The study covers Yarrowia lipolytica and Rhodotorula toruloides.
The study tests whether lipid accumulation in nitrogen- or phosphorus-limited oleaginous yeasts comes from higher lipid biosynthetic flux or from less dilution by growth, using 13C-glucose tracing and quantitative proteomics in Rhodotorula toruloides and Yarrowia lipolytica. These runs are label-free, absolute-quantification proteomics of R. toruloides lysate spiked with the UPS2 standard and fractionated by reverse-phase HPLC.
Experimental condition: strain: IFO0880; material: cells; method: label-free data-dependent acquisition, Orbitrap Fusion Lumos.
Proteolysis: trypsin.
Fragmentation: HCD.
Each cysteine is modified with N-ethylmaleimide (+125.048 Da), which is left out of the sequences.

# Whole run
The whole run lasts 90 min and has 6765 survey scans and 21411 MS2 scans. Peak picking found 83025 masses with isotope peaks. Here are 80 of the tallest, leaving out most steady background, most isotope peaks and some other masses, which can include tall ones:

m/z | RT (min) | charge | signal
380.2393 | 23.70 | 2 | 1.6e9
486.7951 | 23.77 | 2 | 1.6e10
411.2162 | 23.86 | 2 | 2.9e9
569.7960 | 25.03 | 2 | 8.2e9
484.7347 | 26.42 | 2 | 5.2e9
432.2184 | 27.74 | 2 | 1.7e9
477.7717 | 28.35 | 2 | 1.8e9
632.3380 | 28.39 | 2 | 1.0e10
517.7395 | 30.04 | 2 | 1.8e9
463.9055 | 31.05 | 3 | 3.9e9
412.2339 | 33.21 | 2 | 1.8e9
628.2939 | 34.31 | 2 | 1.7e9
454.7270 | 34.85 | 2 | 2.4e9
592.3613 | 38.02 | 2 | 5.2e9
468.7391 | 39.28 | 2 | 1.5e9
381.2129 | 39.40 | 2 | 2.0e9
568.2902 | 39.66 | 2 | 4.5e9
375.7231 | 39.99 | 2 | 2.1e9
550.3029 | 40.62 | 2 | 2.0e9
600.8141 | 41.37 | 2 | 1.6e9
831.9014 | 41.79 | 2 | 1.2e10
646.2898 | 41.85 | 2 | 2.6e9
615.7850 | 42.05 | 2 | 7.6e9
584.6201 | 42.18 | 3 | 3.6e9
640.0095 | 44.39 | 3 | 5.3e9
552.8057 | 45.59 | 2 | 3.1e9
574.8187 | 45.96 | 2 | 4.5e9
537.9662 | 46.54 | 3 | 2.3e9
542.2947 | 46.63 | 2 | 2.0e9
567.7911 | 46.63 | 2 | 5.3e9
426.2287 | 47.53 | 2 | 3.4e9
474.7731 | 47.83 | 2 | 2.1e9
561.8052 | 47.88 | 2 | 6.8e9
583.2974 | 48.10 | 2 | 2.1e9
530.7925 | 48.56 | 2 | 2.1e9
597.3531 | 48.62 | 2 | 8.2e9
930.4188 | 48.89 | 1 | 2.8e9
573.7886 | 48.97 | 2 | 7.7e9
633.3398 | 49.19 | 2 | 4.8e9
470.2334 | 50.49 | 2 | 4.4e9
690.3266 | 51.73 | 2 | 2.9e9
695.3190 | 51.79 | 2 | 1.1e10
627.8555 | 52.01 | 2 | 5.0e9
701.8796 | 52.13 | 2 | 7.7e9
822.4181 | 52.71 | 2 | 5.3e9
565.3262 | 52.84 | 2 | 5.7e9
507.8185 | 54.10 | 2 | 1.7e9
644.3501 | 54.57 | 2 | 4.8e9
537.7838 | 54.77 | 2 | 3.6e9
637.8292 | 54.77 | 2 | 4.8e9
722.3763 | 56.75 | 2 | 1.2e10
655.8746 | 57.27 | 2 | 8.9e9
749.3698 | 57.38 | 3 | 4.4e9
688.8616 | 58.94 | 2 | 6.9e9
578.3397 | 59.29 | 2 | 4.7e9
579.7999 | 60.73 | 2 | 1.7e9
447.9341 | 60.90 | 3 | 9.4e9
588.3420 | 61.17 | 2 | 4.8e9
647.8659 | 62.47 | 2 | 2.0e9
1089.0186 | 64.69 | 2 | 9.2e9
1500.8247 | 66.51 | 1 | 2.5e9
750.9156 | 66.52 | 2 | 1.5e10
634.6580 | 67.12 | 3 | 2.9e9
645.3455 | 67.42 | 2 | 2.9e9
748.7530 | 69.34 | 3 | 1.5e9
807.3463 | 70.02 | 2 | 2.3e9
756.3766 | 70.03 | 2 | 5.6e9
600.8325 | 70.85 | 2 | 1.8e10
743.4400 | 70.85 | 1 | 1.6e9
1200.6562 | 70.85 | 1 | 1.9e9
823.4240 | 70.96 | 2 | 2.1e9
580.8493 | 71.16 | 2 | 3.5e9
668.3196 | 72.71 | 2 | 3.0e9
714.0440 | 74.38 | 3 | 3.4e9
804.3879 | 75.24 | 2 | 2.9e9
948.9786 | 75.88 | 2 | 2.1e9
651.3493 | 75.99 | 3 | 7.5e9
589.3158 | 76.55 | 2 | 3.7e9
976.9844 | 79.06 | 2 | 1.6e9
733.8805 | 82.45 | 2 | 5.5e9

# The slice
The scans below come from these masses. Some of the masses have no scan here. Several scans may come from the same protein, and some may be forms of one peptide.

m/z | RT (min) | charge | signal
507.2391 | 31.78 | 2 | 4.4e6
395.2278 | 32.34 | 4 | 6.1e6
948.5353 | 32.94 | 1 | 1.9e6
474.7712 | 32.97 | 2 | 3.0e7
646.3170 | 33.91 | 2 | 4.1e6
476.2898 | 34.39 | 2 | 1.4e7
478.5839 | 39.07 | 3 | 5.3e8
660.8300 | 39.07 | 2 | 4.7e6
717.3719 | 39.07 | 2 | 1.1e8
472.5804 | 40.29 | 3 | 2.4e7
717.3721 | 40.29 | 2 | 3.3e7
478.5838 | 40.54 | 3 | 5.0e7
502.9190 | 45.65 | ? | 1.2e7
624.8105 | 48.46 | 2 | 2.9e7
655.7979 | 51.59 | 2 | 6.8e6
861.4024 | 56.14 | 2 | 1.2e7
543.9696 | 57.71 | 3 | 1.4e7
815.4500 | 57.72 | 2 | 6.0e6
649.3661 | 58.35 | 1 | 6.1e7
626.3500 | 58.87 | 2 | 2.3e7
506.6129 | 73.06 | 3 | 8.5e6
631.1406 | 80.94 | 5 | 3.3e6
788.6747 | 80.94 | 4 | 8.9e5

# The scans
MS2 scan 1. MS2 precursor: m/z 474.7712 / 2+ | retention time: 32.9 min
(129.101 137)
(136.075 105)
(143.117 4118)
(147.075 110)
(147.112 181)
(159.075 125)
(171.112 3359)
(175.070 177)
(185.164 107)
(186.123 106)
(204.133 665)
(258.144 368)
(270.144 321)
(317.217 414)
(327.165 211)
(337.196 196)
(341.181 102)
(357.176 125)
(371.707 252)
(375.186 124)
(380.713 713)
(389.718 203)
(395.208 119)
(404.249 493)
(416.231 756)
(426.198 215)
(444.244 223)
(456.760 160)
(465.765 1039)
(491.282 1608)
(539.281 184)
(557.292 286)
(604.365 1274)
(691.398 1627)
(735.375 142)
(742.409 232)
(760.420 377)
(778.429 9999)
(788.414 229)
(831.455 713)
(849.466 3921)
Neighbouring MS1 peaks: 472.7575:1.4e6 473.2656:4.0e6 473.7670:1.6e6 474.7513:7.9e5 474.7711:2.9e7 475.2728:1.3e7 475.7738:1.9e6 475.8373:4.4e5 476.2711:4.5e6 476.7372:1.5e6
Matched peaks:
  129.101 y1-H2O
  143.117 a2
  147.075 internal SS-CO
  147.112 y1
  159.075 internal AS
  171.112 b2
  175.070 internal SS
  186.123 y2-H2O
  204.133 y2
  258.144 b3
  317.217 y3
  327.165 b4-H2O
  337.196 y7-H2O^2+
  375.186 internal SSLS
  380.713 y8-H2O^2+
  389.718 y8^2+
  404.249 y4
  416.231 y9-H2O^2+
  465.765 parent-H2O^2+
  491.282 y5
  604.365 y6
  691.398 y7
  760.420 y8-H2O
  778.429 y8
  831.455 y9-H2O
  849.466 y9
Assignment: VASSLSSIGK
ID confidence: almost certain
Protein: Putative nucleus protein (FGENESH: predicted gene_15.81, A0A0K3CMQ2)

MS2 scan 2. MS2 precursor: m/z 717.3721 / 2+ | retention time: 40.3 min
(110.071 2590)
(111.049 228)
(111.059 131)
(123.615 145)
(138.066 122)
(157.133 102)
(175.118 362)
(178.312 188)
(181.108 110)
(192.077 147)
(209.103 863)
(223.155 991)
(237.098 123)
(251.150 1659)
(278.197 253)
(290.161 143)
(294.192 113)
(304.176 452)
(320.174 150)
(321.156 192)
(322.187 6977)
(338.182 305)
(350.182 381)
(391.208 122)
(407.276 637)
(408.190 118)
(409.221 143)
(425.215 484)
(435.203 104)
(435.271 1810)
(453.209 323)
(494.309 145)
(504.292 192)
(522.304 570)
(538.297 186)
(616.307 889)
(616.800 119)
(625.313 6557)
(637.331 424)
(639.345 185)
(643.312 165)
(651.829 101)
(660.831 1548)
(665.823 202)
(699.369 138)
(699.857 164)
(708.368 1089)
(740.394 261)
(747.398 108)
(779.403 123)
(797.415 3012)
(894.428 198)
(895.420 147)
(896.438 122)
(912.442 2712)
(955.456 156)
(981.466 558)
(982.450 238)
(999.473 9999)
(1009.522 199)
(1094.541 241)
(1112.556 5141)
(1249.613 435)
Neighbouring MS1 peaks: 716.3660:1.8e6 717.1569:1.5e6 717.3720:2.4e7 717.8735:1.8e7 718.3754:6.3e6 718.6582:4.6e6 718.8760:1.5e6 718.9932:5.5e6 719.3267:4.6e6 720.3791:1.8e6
Matched peaks:
  110.071 H immonium
  157.133 a2
  175.118 y1
  181.108 internal AH-CO
  209.103 internal AH
  223.155 internal HL-CO
  251.150 internal HL
  294.192 a3
  304.176 b3-H2O
  320.174 y2-H2O
  321.156 y2-NH3
  322.187 b3
  338.182 y2
  407.276 a4
  408.190 y3-NH3
  409.221 internal AHLS
  425.215 y3
  435.271 b4
  453.209 internal HLSD
  494.309 a5
  504.292 b5-H2O
  522.304 b5
  538.297 y4
  616.307 y11-H2O^2+
  616.800 y11-NH3^2+
  625.313 y11^2+
  637.331 b6
  639.345 y5
  651.829 y12-H2O^2+
  660.831 y12^2+
  708.368 parent-H2O^2+
  740.394 y6
  779.403 y7-H2O
  797.415 y7
  894.428 y8-H2O
  895.420 y8-NH3
  912.442 y8
  981.466 y9-H2O
  982.450 y9-NH3
  999.473 y9
  1009.522 b10
  1094.541 y10-H2O
  1112.556 y10
  1249.613 y11
Assignment: IAHLSDGTTISYR
ID confidence: almost certain
Protein: Amine oxidase domain-containing protein (AAT19DRAFT_10370, A0A2T0A0I1)

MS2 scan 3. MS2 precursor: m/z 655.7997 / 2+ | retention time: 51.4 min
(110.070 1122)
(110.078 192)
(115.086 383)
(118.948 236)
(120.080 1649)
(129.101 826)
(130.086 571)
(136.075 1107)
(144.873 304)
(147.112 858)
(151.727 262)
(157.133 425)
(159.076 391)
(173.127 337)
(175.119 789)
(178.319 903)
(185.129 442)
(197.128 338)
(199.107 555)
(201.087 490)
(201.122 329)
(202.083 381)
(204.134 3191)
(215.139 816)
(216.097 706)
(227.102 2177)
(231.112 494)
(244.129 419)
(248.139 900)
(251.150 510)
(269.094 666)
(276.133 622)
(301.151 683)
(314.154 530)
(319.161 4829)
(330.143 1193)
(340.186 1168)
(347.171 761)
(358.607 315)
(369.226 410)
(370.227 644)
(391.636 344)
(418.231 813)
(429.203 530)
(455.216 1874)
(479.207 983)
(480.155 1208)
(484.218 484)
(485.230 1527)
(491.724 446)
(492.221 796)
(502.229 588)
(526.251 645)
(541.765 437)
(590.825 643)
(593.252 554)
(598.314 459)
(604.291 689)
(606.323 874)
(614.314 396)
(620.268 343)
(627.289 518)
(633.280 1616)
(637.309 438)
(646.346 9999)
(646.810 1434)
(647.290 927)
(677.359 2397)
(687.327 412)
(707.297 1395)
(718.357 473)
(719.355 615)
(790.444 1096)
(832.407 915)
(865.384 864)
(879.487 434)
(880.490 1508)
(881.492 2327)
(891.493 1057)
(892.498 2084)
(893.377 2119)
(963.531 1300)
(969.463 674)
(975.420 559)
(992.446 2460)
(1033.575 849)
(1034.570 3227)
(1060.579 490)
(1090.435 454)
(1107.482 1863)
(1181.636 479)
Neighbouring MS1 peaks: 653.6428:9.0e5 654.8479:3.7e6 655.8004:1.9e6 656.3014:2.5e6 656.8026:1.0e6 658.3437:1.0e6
Matched peaks:
  110.070 H immonium
  129.101 y1-H2O
  130.086 y1-NH3
  147.112 y1
  204.134 y2
  301.151 y3-H2O
  314.154 a2
  319.161 y3
  418.231 y4
  479.207 b3
  485.230 y8^2+
  541.765 y9^2+
  593.252 b4
  647.290 parent-NH3^2+
  707.297 b5
  718.357 y6
  832.407 y7
  865.384 a6
  893.377 b6
  969.463 y8
  975.420 b7-NH3
  992.446 b7
  1090.435 b8-NH3
  1107.482 b8
Assignment: CIHNNWVDGK
ID confidence: almost certain
Protein: Proteophosphoglycan ppg4 (AAT19DRAFT_10993, A0A2S9ZYJ9)

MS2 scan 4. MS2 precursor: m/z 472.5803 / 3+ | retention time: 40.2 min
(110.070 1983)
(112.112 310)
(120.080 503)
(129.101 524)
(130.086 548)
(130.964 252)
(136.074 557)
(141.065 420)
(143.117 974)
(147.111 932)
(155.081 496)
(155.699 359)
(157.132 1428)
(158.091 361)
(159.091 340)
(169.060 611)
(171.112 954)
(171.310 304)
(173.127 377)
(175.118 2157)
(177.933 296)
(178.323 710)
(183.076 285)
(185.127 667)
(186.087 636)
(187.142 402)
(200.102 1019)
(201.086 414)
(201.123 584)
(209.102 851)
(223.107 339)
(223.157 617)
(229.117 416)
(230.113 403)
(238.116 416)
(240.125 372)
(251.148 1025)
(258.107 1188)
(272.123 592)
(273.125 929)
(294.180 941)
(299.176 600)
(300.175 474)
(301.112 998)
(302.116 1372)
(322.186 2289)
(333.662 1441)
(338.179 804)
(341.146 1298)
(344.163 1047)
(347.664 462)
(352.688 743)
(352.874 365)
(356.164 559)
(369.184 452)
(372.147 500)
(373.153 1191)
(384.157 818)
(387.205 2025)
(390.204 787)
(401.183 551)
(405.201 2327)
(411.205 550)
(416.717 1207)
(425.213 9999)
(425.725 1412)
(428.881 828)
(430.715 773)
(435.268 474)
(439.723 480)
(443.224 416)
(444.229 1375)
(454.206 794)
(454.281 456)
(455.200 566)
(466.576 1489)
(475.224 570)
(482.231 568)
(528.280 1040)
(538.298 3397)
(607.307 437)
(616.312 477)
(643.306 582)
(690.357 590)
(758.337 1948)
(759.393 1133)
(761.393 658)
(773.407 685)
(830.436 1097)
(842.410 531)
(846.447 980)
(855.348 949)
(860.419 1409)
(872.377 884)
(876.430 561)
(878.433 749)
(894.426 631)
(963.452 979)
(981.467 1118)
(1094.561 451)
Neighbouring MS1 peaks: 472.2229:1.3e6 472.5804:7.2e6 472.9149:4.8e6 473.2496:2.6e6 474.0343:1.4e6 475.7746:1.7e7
Matched peaks:
  110.070 H immonium
  136.074 Y immonium
  141.065 internal GT(-18.01)
  157.132 a2
  158.091 y1-NH3
  173.127 internal LS-CO
  175.118 y1
  185.127 b2
  201.123 internal LS
  209.102 internal AH
  251.148 internal HL
  322.186 b3
  338.179 y2
  352.688 y6-H2O^2+
  390.204 y7^2+
  411.205 y11^3+
  425.213 y3
  430.715 b9-H2O^2+
  435.268 b4
  439.723 b9^2+
  466.576 parent-H2O^3+
  482.231 y9-H2O^2+
  538.298 y4
  607.307 y11-H2O^2+
  616.312 y11^2+
  643.306 y12-NH3^2+
  759.393 b8-H2O
  761.393 y7-H2O
  860.419 b9-H2O
  876.430 y8-H2O
  878.433 b9
  894.426 y8
  963.452 y9-H2O
  981.467 y9
  1094.561 y10
Assignment: IAHLSDGT(-18.01)TISYR
ID confidence: about even
Competing matches: IAHLSDGTT(-18.01)ISYR (about even); IAHLSD(-18.01)GTTISYR (less likely)
Protein: Amine oxidase domain-containing protein (AAT19DRAFT_10370, A0A2T0A0I1)

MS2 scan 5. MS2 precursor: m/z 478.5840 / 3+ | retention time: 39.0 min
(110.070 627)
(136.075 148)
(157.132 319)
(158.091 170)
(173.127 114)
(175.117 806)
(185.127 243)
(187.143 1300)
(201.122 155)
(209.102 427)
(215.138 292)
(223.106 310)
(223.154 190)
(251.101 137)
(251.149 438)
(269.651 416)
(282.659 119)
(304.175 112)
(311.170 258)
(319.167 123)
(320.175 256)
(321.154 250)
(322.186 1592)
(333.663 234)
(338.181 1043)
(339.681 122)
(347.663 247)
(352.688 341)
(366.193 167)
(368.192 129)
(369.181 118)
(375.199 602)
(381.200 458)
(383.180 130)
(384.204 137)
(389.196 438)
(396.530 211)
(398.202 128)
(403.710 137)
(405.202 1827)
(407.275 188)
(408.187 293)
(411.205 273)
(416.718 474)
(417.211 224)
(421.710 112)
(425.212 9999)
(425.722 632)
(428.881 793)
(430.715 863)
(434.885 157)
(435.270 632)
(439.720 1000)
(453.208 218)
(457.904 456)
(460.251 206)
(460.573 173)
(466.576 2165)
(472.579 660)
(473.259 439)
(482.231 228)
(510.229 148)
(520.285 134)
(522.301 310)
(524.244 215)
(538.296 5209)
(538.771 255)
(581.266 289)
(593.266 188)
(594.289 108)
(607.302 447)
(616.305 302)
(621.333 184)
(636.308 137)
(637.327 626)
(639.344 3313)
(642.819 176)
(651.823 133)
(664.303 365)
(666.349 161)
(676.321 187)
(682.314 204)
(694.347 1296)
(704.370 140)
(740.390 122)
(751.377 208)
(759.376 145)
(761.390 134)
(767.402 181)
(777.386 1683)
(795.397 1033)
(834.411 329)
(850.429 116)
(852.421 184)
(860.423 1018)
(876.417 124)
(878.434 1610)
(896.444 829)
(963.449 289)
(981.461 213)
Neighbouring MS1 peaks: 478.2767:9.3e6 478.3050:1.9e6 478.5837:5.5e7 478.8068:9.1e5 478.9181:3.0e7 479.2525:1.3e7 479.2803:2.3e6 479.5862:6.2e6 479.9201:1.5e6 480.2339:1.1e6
The same neutral mass as scan 2, at another charge. The peaks in common include scan 2's b5, b6, y1, y2, y3, y4, y5 and y6.
Matched peaks:
  110.070 H immonium
  136.075 Y immonium
  157.132 a2
  158.091 y1-NH3
  173.127 internal LS-CO
  175.117 y1
  185.127 b2
  187.143 internal TI-CO
  201.122 internal LS
  209.102 internal AH
  215.138 internal TI
  223.106 internal SY-CO
  223.154 internal HL-CO
  251.101 internal SY
  251.149 internal HL
  269.651 y4^2+
  304.175 b3-H2O
  311.170 y5-H2O^2+
  319.167 b6^2+
  320.175 y5^2+
  321.154 y2-NH3
  322.186 b3
  338.181 y2
  389.196 b8-H2O^2+
  398.202 b8^2+
  407.275 a4
  408.187 y3-NH3
  417.211 y11^3+
  425.212 y3
  435.270 b4
  439.720 b9-H2O^2+
  453.208 internal HLSD
  472.579 parent-H2O^3+
  520.285 y4-H2O
  522.301 b5
  538.296 y4
  616.305 y11-H2O^2+
  621.333 y5-H2O
  637.327 b6
  639.344 y5
  651.823 y12-H2O^2+
  666.349 a7
  694.347 b7
  740.390 y6
  767.402 a8
  777.386 b8-H2O
  795.397 b8
  878.434 b9-H2O
  896.444 b9
  981.461 y9-H2O
Assignment: IAHLSDGTTISYR
ID confidence: almost certain
Protein: Amine oxidase domain-containing protein (AAT19DRAFT_10370, A0A2T0A0I1)

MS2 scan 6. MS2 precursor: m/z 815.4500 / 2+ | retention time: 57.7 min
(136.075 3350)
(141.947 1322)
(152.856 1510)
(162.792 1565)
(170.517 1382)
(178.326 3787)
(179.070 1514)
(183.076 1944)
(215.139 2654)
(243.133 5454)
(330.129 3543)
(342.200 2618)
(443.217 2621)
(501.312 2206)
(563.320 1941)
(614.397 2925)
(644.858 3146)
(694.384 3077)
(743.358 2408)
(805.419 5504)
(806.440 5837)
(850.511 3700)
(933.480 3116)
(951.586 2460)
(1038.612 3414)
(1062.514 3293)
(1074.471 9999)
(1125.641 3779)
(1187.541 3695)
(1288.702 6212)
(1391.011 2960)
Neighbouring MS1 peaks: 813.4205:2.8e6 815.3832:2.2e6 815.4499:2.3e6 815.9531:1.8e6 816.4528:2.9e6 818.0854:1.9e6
Matched peaks:
  136.075 Y immonium
  215.139 a2
  243.133 b2
  342.200 b3
  501.312 y5
  563.320 y11^2+
  614.397 y6
  644.858 y12^2+
  694.384 y13^2+
  806.440 parent-H2O^2+
  850.511 y8
  951.586 y9
  1038.612 y10
  1125.641 y11
  1288.702 y12
Assignment: ELVYSSTHVIGVGIR
ID confidence: almost certain
Protein: Amine oxidase domain-containing protein (AAT19DRAFT_10370, A0A2T0A0I1)

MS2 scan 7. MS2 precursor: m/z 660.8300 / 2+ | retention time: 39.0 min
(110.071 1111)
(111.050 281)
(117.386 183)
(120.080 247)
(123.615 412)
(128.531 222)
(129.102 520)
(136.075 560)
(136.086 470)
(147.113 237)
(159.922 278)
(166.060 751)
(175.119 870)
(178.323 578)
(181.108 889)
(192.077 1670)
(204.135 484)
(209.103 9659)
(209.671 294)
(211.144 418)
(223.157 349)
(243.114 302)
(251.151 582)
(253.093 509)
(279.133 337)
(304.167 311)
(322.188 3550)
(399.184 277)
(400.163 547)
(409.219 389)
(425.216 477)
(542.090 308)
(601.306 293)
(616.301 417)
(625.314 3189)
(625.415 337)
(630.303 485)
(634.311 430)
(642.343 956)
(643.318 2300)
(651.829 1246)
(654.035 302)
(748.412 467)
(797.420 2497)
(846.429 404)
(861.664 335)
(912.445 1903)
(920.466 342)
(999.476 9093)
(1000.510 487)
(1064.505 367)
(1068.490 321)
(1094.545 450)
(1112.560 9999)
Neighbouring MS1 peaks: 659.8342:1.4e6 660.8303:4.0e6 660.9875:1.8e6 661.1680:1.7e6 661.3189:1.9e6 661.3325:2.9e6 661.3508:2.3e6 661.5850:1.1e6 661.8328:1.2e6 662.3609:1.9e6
Relative to scan 2, this peptide measures about 113.08 Da lighter. Recurring here: scan 2's y1, y3, y7, y8, y9, y10 and y11^2+. Shifted by that mass: that scan's b3 to 209.103 (b2 here), b4 to 322.188 (b3 here), b5 to 409.219 (b4 here).
Matched peaks:
  110.071 H immonium
  136.075 Y immonium
  175.119 y1
  181.108 a2
  209.103 b2
  223.157 internal HL-CO
  251.151 internal HL
  322.188 b3
  409.219 b4
  425.216 y3
  625.314 y11^2+
  651.829 parent-H2O^2+
  797.420 y7
  912.445 y8
  999.476 y9
  1094.545 y10-H2O
  1112.560 y10
Assignment: AHLSDGTTISYR
ID confidence: almost certain
Protein: Amine oxidase domain-containing protein (AAT19DRAFT_10370, A0A2T0A0I1)

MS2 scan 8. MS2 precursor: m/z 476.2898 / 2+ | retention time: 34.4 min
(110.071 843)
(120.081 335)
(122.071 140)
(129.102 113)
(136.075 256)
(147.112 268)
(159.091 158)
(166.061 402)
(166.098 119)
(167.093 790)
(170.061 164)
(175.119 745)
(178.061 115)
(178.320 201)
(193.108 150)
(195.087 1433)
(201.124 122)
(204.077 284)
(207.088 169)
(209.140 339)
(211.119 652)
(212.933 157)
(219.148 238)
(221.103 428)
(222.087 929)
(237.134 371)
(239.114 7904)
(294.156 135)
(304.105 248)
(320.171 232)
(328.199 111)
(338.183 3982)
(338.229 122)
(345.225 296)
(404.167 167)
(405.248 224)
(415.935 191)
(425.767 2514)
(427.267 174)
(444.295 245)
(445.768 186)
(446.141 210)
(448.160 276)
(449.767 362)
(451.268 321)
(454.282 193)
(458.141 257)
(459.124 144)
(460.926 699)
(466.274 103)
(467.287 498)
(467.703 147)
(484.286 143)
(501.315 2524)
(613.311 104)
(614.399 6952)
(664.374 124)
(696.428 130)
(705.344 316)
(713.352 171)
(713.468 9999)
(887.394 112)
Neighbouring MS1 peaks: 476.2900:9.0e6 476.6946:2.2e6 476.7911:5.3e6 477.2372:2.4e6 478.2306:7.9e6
Matched peaks:
  110.071 H immonium
  175.119 y1
  209.140 internal HV-CO
  211.119 a2
  221.103 b2-H2O
  237.134 internal HV
  239.114 b2
  320.171 b3-H2O
  328.199 y3-NH3
  338.183 b3
  345.225 y3
  425.767 y8^2+
  427.267 y4-NH3
  444.295 y4
  451.268 b4
  467.287 parent-H2O^2+
  484.286 y5-NH3
  501.315 y5
  614.399 y6
  664.374 b7
  713.468 y7
Assignment: THVIGVGIR
ID confidence: almost certain
Protein: Amine oxidase domain-containing protein (AAT19DRAFT_10370, A0A2T0A0I1)

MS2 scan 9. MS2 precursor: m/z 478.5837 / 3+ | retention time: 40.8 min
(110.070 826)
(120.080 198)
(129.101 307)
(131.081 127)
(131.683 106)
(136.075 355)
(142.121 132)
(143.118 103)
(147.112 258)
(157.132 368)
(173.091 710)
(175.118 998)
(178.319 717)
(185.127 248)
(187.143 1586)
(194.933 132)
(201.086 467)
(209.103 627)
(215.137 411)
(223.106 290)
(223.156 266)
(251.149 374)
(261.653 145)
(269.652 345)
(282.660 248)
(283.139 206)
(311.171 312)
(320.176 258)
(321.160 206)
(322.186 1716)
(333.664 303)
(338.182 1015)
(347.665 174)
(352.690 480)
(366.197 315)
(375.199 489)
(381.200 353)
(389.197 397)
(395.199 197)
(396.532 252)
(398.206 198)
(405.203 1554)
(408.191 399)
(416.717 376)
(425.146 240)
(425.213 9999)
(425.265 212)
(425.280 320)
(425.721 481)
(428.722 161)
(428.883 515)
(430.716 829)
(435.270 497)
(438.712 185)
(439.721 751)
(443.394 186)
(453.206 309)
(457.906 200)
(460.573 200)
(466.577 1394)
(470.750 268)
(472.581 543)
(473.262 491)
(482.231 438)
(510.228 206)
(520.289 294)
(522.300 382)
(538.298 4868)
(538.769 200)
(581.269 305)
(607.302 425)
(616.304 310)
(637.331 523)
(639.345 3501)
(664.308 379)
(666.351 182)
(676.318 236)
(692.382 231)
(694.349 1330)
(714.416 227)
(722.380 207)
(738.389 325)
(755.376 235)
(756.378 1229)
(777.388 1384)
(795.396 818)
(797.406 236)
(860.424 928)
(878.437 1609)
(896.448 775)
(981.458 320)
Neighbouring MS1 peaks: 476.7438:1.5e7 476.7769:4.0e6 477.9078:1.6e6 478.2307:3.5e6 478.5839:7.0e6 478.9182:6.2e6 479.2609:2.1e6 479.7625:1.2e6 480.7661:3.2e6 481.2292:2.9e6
The same neutral mass as scan 2, in a different charge state. Recurring here: scan 2's b5, b6, y1, y2, y3, y4, y5 and y7.
Matched peaks:
  110.070 H immonium
  136.075 Y immonium
  157.132 a2
  175.118 y1
  185.127 b2
  187.143 internal TI-CO
  209.103 internal AH
  215.137 internal TI
  223.156 internal HL-CO
  251.149 internal HL
  261.653 b5^2+
  269.652 y4^2+
  311.171 y5-H2O^2+
  320.176 y5^2+
  321.160 y2-NH3
  322.186 b3
  338.182 y2
  389.197 b8-H2O^2+
  398.206 b8^2+
  408.191 y3-NH3
  425.213 y3
  435.270 b4
  439.721 b9-H2O^2+
  453.206 internal HLSD
  472.581 parent-H2O^3+
  520.289 y4-H2O
  522.300 b5
  538.298 y4
  616.304 y11-H2O^2+
  637.331 b6
  639.345 y5
  666.351 a7
  694.349 b7
  722.380 y6-H2O
  777.388 b8-H2O
  795.396 b8
  797.406 y7
  878.437 b9-H2O
  896.448 b9
  981.458 y9-H2O
Assignment: IAHLSDGTTISYR
ID confidence: almost certain
Protein: Amine oxidase domain-containing protein (AAT19DRAFT_10370, A0A2T0A0I1)

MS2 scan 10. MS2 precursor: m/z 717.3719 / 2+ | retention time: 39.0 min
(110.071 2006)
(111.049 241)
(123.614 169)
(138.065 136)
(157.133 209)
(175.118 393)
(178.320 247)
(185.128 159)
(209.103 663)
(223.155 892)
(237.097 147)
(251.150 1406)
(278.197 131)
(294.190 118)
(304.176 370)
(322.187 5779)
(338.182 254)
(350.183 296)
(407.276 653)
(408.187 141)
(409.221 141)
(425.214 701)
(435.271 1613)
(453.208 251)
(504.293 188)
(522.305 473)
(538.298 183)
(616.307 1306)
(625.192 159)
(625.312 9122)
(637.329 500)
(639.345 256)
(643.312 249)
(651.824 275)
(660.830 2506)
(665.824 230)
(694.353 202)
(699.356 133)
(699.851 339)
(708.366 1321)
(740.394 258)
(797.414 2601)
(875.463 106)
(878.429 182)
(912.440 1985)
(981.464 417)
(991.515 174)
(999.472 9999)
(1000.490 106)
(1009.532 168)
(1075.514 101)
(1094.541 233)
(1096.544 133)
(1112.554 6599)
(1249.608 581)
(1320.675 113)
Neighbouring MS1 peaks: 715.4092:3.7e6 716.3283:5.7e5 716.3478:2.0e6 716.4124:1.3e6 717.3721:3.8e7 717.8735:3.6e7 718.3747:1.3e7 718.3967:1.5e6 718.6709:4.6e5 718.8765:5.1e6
Same neutral mass as scan 9, at another charge, but 2 min earlier. Recurring here: scan 9's b6, b7, y1, y2, y3, y4, y5 and y7.
Matched peaks:
  110.071 H immonium
  157.133 a2
  175.118 y1
  185.128 b2
  209.103 internal AH
  223.155 internal HL-CO
  251.150 internal HL
  294.190 a3
  304.176 b3-H2O
  322.187 b3
  338.182 y2
  407.276 a4
  408.187 y3-NH3
  409.221 internal AHLS
  425.214 y3
  435.271 b4
  453.208 internal HLSD
  504.293 b5-H2O
  522.305 b5
  538.298 y4
  616.307 y11-H2O^2+
  625.312 y11^2+
  637.329 b6
  639.345 y5
  651.824 y12-H2O^2+
  660.830 y12^2+
  694.353 b7
  708.366 parent-H2O^2+
  740.394 y6
  797.414 y7
  878.429 b9-H2O
  912.440 y8
  981.464 y9-H2O
  991.515 b10-H2O
  999.472 y9
  1009.532 b10
  1094.541 y10-H2O
  1112.554 y10
  1249.608 y11
Assignment: IAHLSDGTTISYR
ID confidence: almost certain
Protein: Amine oxidase domain-containing protein (AAT19DRAFT_10370, A0A2T0A0I1)

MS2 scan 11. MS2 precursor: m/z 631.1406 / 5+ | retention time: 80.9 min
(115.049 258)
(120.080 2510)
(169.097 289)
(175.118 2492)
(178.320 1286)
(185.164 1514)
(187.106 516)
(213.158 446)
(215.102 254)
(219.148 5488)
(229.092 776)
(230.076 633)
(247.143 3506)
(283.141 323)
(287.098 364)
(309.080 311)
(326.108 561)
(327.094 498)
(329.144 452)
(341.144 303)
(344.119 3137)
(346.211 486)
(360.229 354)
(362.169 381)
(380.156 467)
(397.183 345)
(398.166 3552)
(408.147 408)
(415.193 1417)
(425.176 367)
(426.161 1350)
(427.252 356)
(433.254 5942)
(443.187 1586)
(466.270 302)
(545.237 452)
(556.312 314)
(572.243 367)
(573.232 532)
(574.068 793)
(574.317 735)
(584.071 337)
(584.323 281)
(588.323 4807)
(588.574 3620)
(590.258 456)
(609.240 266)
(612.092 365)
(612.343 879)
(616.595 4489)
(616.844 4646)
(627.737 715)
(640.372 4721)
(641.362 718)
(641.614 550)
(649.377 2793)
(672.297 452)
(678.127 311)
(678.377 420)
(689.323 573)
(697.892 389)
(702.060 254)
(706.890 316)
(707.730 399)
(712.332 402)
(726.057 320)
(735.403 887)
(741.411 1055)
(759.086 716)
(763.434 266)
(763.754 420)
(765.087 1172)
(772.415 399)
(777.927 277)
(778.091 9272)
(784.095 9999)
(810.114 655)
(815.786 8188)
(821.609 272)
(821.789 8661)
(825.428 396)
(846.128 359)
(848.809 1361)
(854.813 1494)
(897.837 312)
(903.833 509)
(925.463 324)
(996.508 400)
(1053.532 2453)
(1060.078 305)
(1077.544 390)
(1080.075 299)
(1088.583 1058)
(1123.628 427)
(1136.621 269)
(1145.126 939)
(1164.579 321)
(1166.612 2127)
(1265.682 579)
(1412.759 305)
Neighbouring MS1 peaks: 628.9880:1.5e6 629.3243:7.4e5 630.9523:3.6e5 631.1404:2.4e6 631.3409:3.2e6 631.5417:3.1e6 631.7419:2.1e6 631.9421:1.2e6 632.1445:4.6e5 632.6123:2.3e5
Matched peaks:
  115.049 b2
  120.080 F immonium
  169.097 internal PA
  175.118 y1
  185.164 internal VI-CO
  187.106 internal DV-CO
  213.158 internal VI
  215.102 internal DV
  219.148 internal VF-CO
  229.092 b3
  230.076 internal ND
  247.143 internal VF
  287.098 internal GND
  326.108 b4-H2O
  327.094 b4-NH3
  329.144 internal NDV
  344.119 b4
  346.211 internal VFV
  360.229 internal FVI
  362.169 internal DVF
  415.193 a5
  425.176 b5-H2O
  426.161 b5-NH3
  433.254 y11^3+
  443.187 b5
  572.243 b6-H2O
  573.232 b6-NH3
  590.258 b6
  627.737 parent-NH3^5+
  640.372 y11-H2O^2+
  649.377 y11^2+
  672.297 b7-NH3
  689.323 b7
  697.892 y12-H2O^2+
  706.890 y12^2+
  707.730 y18^3+
  741.411 y19^3+
  763.434 y13^2+
  765.087 y20^3+
  784.095 y21^3+
  821.789 y22^3+
  854.813 y23^3+
  903.833 y24^3+
  1412.759 y12
Assignment: GGNDVFVIGATNRPDLLDPALLRPGRFDR
ID confidence: almost certain
Protein: Peroxisomal ATPase PEX6 (AAT19DRAFT_10571, A0A2S9ZZ64)

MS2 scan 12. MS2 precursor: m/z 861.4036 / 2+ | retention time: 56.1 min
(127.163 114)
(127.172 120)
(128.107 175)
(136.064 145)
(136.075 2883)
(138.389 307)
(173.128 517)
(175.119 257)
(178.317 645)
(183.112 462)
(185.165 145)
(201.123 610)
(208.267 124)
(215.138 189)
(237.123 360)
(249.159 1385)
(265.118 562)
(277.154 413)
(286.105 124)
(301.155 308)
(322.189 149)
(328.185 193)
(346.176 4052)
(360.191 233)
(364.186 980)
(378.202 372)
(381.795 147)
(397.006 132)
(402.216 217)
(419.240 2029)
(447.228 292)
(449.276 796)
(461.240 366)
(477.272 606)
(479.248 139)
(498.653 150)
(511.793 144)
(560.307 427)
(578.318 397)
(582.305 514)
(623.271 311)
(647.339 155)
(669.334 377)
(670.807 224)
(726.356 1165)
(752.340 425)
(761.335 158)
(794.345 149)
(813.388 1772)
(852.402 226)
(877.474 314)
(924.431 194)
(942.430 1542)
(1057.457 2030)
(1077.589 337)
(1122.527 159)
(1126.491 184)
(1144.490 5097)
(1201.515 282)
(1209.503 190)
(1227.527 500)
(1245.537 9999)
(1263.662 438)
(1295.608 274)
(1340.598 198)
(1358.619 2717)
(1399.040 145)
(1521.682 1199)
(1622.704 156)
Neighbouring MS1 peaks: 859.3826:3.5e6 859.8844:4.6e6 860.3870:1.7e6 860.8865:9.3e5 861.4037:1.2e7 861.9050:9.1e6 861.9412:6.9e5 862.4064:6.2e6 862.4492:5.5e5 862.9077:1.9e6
Matched peaks:
  136.075 Y immonium
  173.128 a2
  175.119 y1
  183.112 b2-H2O
  201.123 b2
  215.138 internal IT
  237.123 internal TY-CO
  249.159 internal YI-CO
  265.118 internal TY
  277.154 internal YI
  322.189 y2
  346.176 b3-H2O
  360.191 internal TYI-H2O
  364.186 b3
  378.202 internal TYI
  402.216 y3-NH3
  419.240 y3
  449.276 a4
  477.272 b4
  479.248 internal TYIT
  560.307 b5-H2O
  578.318 b5
  582.305 y4
  623.271 y11^2+
  647.339 b6-H2O
  669.334 y5
  670.807 y12-H2O^2+
  726.356 y6
  752.340 y13-H2O^2+
  813.388 y7
  852.402 parent-H2O^2+
  942.430 y8
  1057.457 y9
  1144.490 y10
  1227.527 y11-H2O
  1245.537 y11
  1340.598 y12-H2O
  1358.619 y12
  1521.682 y13
Assignment: VTYITSDESGSYPFR
ID confidence: almost certain
Protein: Proteophosphoglycan ppg4 (AAT19DRAFT_10993, A0A2S9ZYJ9)

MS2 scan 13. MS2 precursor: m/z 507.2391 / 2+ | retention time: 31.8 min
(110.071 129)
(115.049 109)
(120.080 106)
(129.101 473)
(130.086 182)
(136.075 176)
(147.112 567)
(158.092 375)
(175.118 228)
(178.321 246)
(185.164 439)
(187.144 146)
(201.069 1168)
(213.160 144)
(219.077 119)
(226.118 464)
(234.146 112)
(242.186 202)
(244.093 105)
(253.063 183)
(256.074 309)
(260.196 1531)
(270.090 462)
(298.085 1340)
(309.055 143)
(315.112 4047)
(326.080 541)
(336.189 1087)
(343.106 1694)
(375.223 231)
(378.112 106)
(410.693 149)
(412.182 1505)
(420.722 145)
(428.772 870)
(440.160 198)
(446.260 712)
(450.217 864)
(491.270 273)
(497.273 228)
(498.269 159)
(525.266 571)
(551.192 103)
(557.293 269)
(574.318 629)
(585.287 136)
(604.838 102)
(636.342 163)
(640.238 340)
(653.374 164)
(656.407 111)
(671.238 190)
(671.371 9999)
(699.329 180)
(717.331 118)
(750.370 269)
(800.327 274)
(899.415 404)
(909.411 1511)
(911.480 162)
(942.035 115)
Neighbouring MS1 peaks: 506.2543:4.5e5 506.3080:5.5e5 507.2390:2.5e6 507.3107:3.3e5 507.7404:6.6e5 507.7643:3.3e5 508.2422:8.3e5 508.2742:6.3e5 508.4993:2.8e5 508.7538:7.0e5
Matched peaks:
  129.101 y1-H2O
  130.086 y1-NH3
  147.112 y1
  226.118 internal PQ
  242.186 y2-H2O
  260.196 y2
  315.112 a2
  326.080 b2-NH3
  336.189 y6^2+
  343.106 b2
  375.223 y3
  412.182 internal PQAD
  440.160 b3
  446.260 y4
  450.217 y7^2+
  525.266 internal PQADI
  551.192 b4-NH3
  557.293 y5-NH3
  574.318 y5
  671.371 y6
Assignment: NCPQADIK
ID confidence: almost certain
Protein: Amine oxidase domain-containing protein (AAT19DRAFT_10370, A0A2T0A0I1)

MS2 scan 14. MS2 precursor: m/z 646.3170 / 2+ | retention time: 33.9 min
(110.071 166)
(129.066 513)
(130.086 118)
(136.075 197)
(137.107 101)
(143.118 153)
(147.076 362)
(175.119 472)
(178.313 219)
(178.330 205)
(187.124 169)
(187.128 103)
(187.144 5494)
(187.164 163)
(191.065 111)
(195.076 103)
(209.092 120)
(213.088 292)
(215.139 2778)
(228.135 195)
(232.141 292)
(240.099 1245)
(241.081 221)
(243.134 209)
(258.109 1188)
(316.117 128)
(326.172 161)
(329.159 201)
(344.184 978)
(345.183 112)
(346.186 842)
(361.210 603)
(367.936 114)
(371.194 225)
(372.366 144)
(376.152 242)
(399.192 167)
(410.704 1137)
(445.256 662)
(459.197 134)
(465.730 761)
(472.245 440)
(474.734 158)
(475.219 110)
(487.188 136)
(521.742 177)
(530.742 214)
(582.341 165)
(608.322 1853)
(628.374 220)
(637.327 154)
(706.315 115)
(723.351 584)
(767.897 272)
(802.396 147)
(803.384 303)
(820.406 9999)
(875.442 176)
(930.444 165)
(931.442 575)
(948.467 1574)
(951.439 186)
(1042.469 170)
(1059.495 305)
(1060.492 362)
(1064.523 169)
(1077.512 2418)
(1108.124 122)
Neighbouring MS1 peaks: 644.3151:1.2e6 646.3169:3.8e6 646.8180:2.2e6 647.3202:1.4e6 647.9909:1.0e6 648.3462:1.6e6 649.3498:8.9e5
Matched peaks:
  136.075 Y immonium
  175.119 y1
  187.144 a2
  213.088 internal PD
  215.139 b2
  232.141 y2
  240.099 internal EQ-H2O
  243.134 internal LE
  258.109 internal EQ
  326.172 b3-H2O
  329.159 y3-NH3
  344.184 b3
  346.186 y3
  371.194 internal LEQ
  376.152 internal PDY
  410.704 y7^2+
  445.256 y4
  465.730 y8-H2O^2+
  472.245 b4
  474.734 y8^2+
  475.219 internal PDYV
  530.742 y9-NH3^2+
  608.322 y5
  637.327 parent-H2O^2+
  706.315 y6-NH3
  723.351 y6
  802.396 y7-H2O
  803.384 y7-NH3
  820.406 y7
  930.444 y8-H2O
  931.442 y8-NH3
  948.467 y8
  1042.469 b9-H2O
  1059.495 y9-H2O
  1060.492 b9
  1077.512 y9
Assignment: TLEQPDYVNGR
ID confidence: almost certain
Protein: Amine oxidase domain-containing protein (AAT19DRAFT_10370, A0A2T0A0I1)

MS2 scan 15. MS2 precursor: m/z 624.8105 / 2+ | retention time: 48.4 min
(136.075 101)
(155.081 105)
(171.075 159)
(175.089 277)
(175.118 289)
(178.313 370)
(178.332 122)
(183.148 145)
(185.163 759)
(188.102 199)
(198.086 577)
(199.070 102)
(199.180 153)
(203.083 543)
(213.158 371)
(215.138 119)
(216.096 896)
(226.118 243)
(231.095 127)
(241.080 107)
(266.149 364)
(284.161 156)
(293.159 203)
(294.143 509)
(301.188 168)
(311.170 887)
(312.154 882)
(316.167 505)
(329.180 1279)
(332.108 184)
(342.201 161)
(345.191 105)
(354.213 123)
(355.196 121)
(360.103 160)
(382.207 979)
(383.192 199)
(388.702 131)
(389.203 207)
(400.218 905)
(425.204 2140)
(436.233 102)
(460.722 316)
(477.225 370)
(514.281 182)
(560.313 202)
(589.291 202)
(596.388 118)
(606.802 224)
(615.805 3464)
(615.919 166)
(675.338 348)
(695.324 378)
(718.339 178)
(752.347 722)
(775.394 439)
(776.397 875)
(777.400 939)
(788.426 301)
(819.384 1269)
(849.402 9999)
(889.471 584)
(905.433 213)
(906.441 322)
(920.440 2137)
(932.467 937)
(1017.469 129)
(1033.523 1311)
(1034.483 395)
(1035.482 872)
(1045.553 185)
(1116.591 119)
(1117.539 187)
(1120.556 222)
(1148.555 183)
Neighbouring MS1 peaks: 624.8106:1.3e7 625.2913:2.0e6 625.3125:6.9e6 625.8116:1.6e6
Matched peaks:
  155.081 internal PG
  175.118 y1
  188.102 a2
  198.086 b2-H2O
  199.070 b2-NH3
  216.096 b2
  226.118 internal APG
  301.188 a3
  311.170 b3-H2O
  312.154 b3-NH3
  329.180 b3
  382.207 b4-H2O
  383.192 b4-NH3
  400.218 b4
  425.204 y9^2+
  460.722 y10^2+
  477.225 y5
  615.805 parent-H2O^2+
  695.324 y7
  752.347 y8
  849.402 y9
  920.440 y10
  1033.523 y11
  1120.556 y12
Assignment: QSLAPGAFGGGMR
ID confidence: almost certain
Protein: Kinetochore protein NDC80 (FGENESH: predicted gene_3.484, A0A0K3CC27)

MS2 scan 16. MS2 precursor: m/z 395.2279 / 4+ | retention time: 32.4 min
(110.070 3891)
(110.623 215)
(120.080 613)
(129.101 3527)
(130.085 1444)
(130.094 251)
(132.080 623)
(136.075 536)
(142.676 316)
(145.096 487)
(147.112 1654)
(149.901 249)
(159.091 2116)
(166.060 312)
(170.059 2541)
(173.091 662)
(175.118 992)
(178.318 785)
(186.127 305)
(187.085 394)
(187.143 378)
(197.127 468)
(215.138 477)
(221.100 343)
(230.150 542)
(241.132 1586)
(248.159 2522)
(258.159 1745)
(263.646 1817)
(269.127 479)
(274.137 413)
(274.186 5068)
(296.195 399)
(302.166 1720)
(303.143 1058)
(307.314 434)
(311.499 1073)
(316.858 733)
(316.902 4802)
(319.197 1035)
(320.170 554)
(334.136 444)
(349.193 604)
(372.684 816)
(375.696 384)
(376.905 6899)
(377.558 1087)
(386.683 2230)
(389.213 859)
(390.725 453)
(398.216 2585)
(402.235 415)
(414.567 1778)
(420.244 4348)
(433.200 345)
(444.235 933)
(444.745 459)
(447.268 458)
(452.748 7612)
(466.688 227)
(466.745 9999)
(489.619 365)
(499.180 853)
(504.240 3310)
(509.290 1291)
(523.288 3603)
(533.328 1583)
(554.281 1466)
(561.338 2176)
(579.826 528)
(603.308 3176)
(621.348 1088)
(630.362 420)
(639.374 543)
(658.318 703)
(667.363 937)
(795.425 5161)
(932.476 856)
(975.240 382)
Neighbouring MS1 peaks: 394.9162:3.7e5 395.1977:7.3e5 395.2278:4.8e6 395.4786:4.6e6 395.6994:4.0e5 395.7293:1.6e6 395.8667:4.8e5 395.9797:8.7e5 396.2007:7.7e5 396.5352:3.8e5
Matched peaks:
  110.070 H immonium
  129.101 y1-H2O
  130.085 y1-NH3
  136.075 Y immonium
  145.096 internal TA-CO
  147.112 y1
  173.091 internal TA
  187.143 internal LT-CO
  197.127 internal LT-H2O
  215.138 internal LT
  230.150 y2-H2O
  248.159 y2
  258.159 y5-H2O^2+
  274.137 internal TAT
  303.143 b2-NH3
  311.499 b7^3+
  319.197 y3
  320.170 b2
  349.193 b8^3+
  389.213 b6-H2O^2+
  390.725 parent-H2O^4+
  398.216 b6^2+
  402.235 y4-H2O
  420.244 y4
  466.745 b7^2+
  523.288 b8^2+
  533.328 y5
  554.281 b4
  579.826 b9^2+
  621.348 b10-H2O^2+
  639.374 a5
  667.363 b5
  795.425 b6
  932.476 b7
Assignment: YRPHIQHLLTATK
ID confidence: almost certain
Protein: Putative nucleus protein (FGENESH: predicted gene_15.81, A0A0K3CMQ2)

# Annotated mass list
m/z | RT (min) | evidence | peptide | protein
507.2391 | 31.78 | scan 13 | NCPQADIK | Amine oxidase domain-containing protein (A0A2T0A0I1)
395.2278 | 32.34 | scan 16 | YRPHIQHLLTATK | Putative nucleus protein (A0A0K3CMQ2)
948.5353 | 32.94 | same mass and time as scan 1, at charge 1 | VASSLSSIGK | Putative nucleus protein (A0A0K3CMQ2)
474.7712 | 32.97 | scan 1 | VASSLSSIGK | Putative nucleus protein (A0A0K3CMQ2)
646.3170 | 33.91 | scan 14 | TLEQPDYVNGR | Amine oxidase domain-containing protein (A0A2T0A0I1)
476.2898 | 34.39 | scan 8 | THVIGVGIR | Amine oxidase domain-containing protein (A0A2T0A0I1)
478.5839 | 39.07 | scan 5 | IAHLSDGTTISYR | Amine oxidase domain-containing protein (A0A2T0A0I1)
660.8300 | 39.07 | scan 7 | AHLSDGTTISYR | Amine oxidase domain-containing protein (A0A2T0A0I1)
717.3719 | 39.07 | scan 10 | IAHLSDGTTISYR | Amine oxidase domain-containing protein (A0A2T0A0I1)
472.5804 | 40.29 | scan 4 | IAHLSDGT(-18.01)TISYR (site uncertain) | Amine oxidase domain-containing protein (A0A2T0A0I1)
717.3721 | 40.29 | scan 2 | IAHLSDGTTISYR | Amine oxidase domain-containing protein (A0A2T0A0I1)
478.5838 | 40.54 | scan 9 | IAHLSDGTTISYR | Amine oxidase domain-containing protein (A0A2T0A0I1)
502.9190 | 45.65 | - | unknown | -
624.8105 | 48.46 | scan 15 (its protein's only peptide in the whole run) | QSLAPGAFGGGMR | Kinetochore protein NDC80 (A0A0K3CC27) (rests on one peptide)
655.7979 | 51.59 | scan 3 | CIHNNWVDGK | Proteophosphoglycan ppg4 (A0A2S9ZYJ9)
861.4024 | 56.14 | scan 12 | VTYITSDESGSYPFR | Proteophosphoglycan ppg4 (A0A2S9ZYJ9)
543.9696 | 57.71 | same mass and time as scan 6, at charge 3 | ELVYSSTHVIGVGIR | Amine oxidase domain-containing protein (A0A2T0A0I1)
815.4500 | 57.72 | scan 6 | ELVYSSTHVIGVGIR | Amine oxidase domain-containing protein (A0A2T0A0I1)
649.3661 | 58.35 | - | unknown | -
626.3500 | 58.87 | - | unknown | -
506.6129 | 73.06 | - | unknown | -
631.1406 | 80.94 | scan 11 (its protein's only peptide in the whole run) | GGNDVFVIGATNRPDLLDPALLRPGRFDR | Peroxisomal ATPase PEX6 (A0A2S9ZZ64) (rests on one peptide)
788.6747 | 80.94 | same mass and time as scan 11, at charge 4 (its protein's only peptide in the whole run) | GGNDVFVIGATNRPDLLDPALLRPGRFDR | Peroxisomal ATPase PEX6 (A0A2S9ZZ64) (rests on one peptide)

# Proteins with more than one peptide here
- Scans 1 and 16: 2 peptides of Putative nucleus protein (FGENESH: predicted gene_15.81, A0A0K3CMQ2). These scans cover residues 51-63 and 174-183 of its 648 residues.
- Scans 2, 4, 5, 6, 7, 8, 9, 10, 13 and 14: 6 peptides of Amine oxidase domain-containing protein (AAT19DRAFT_10370, A0A2T0A0I1). These scans cover residues 251-263, 290-304, 339-346 and 485-495 of its 502 residues.
- Scans 3 and 12: 2 peptides of Proteophosphoglycan ppg4 (AAT19DRAFT_10993, A0A2S9ZYJ9). These scans cover residues 574-583 and 839-853 of its 944 residues.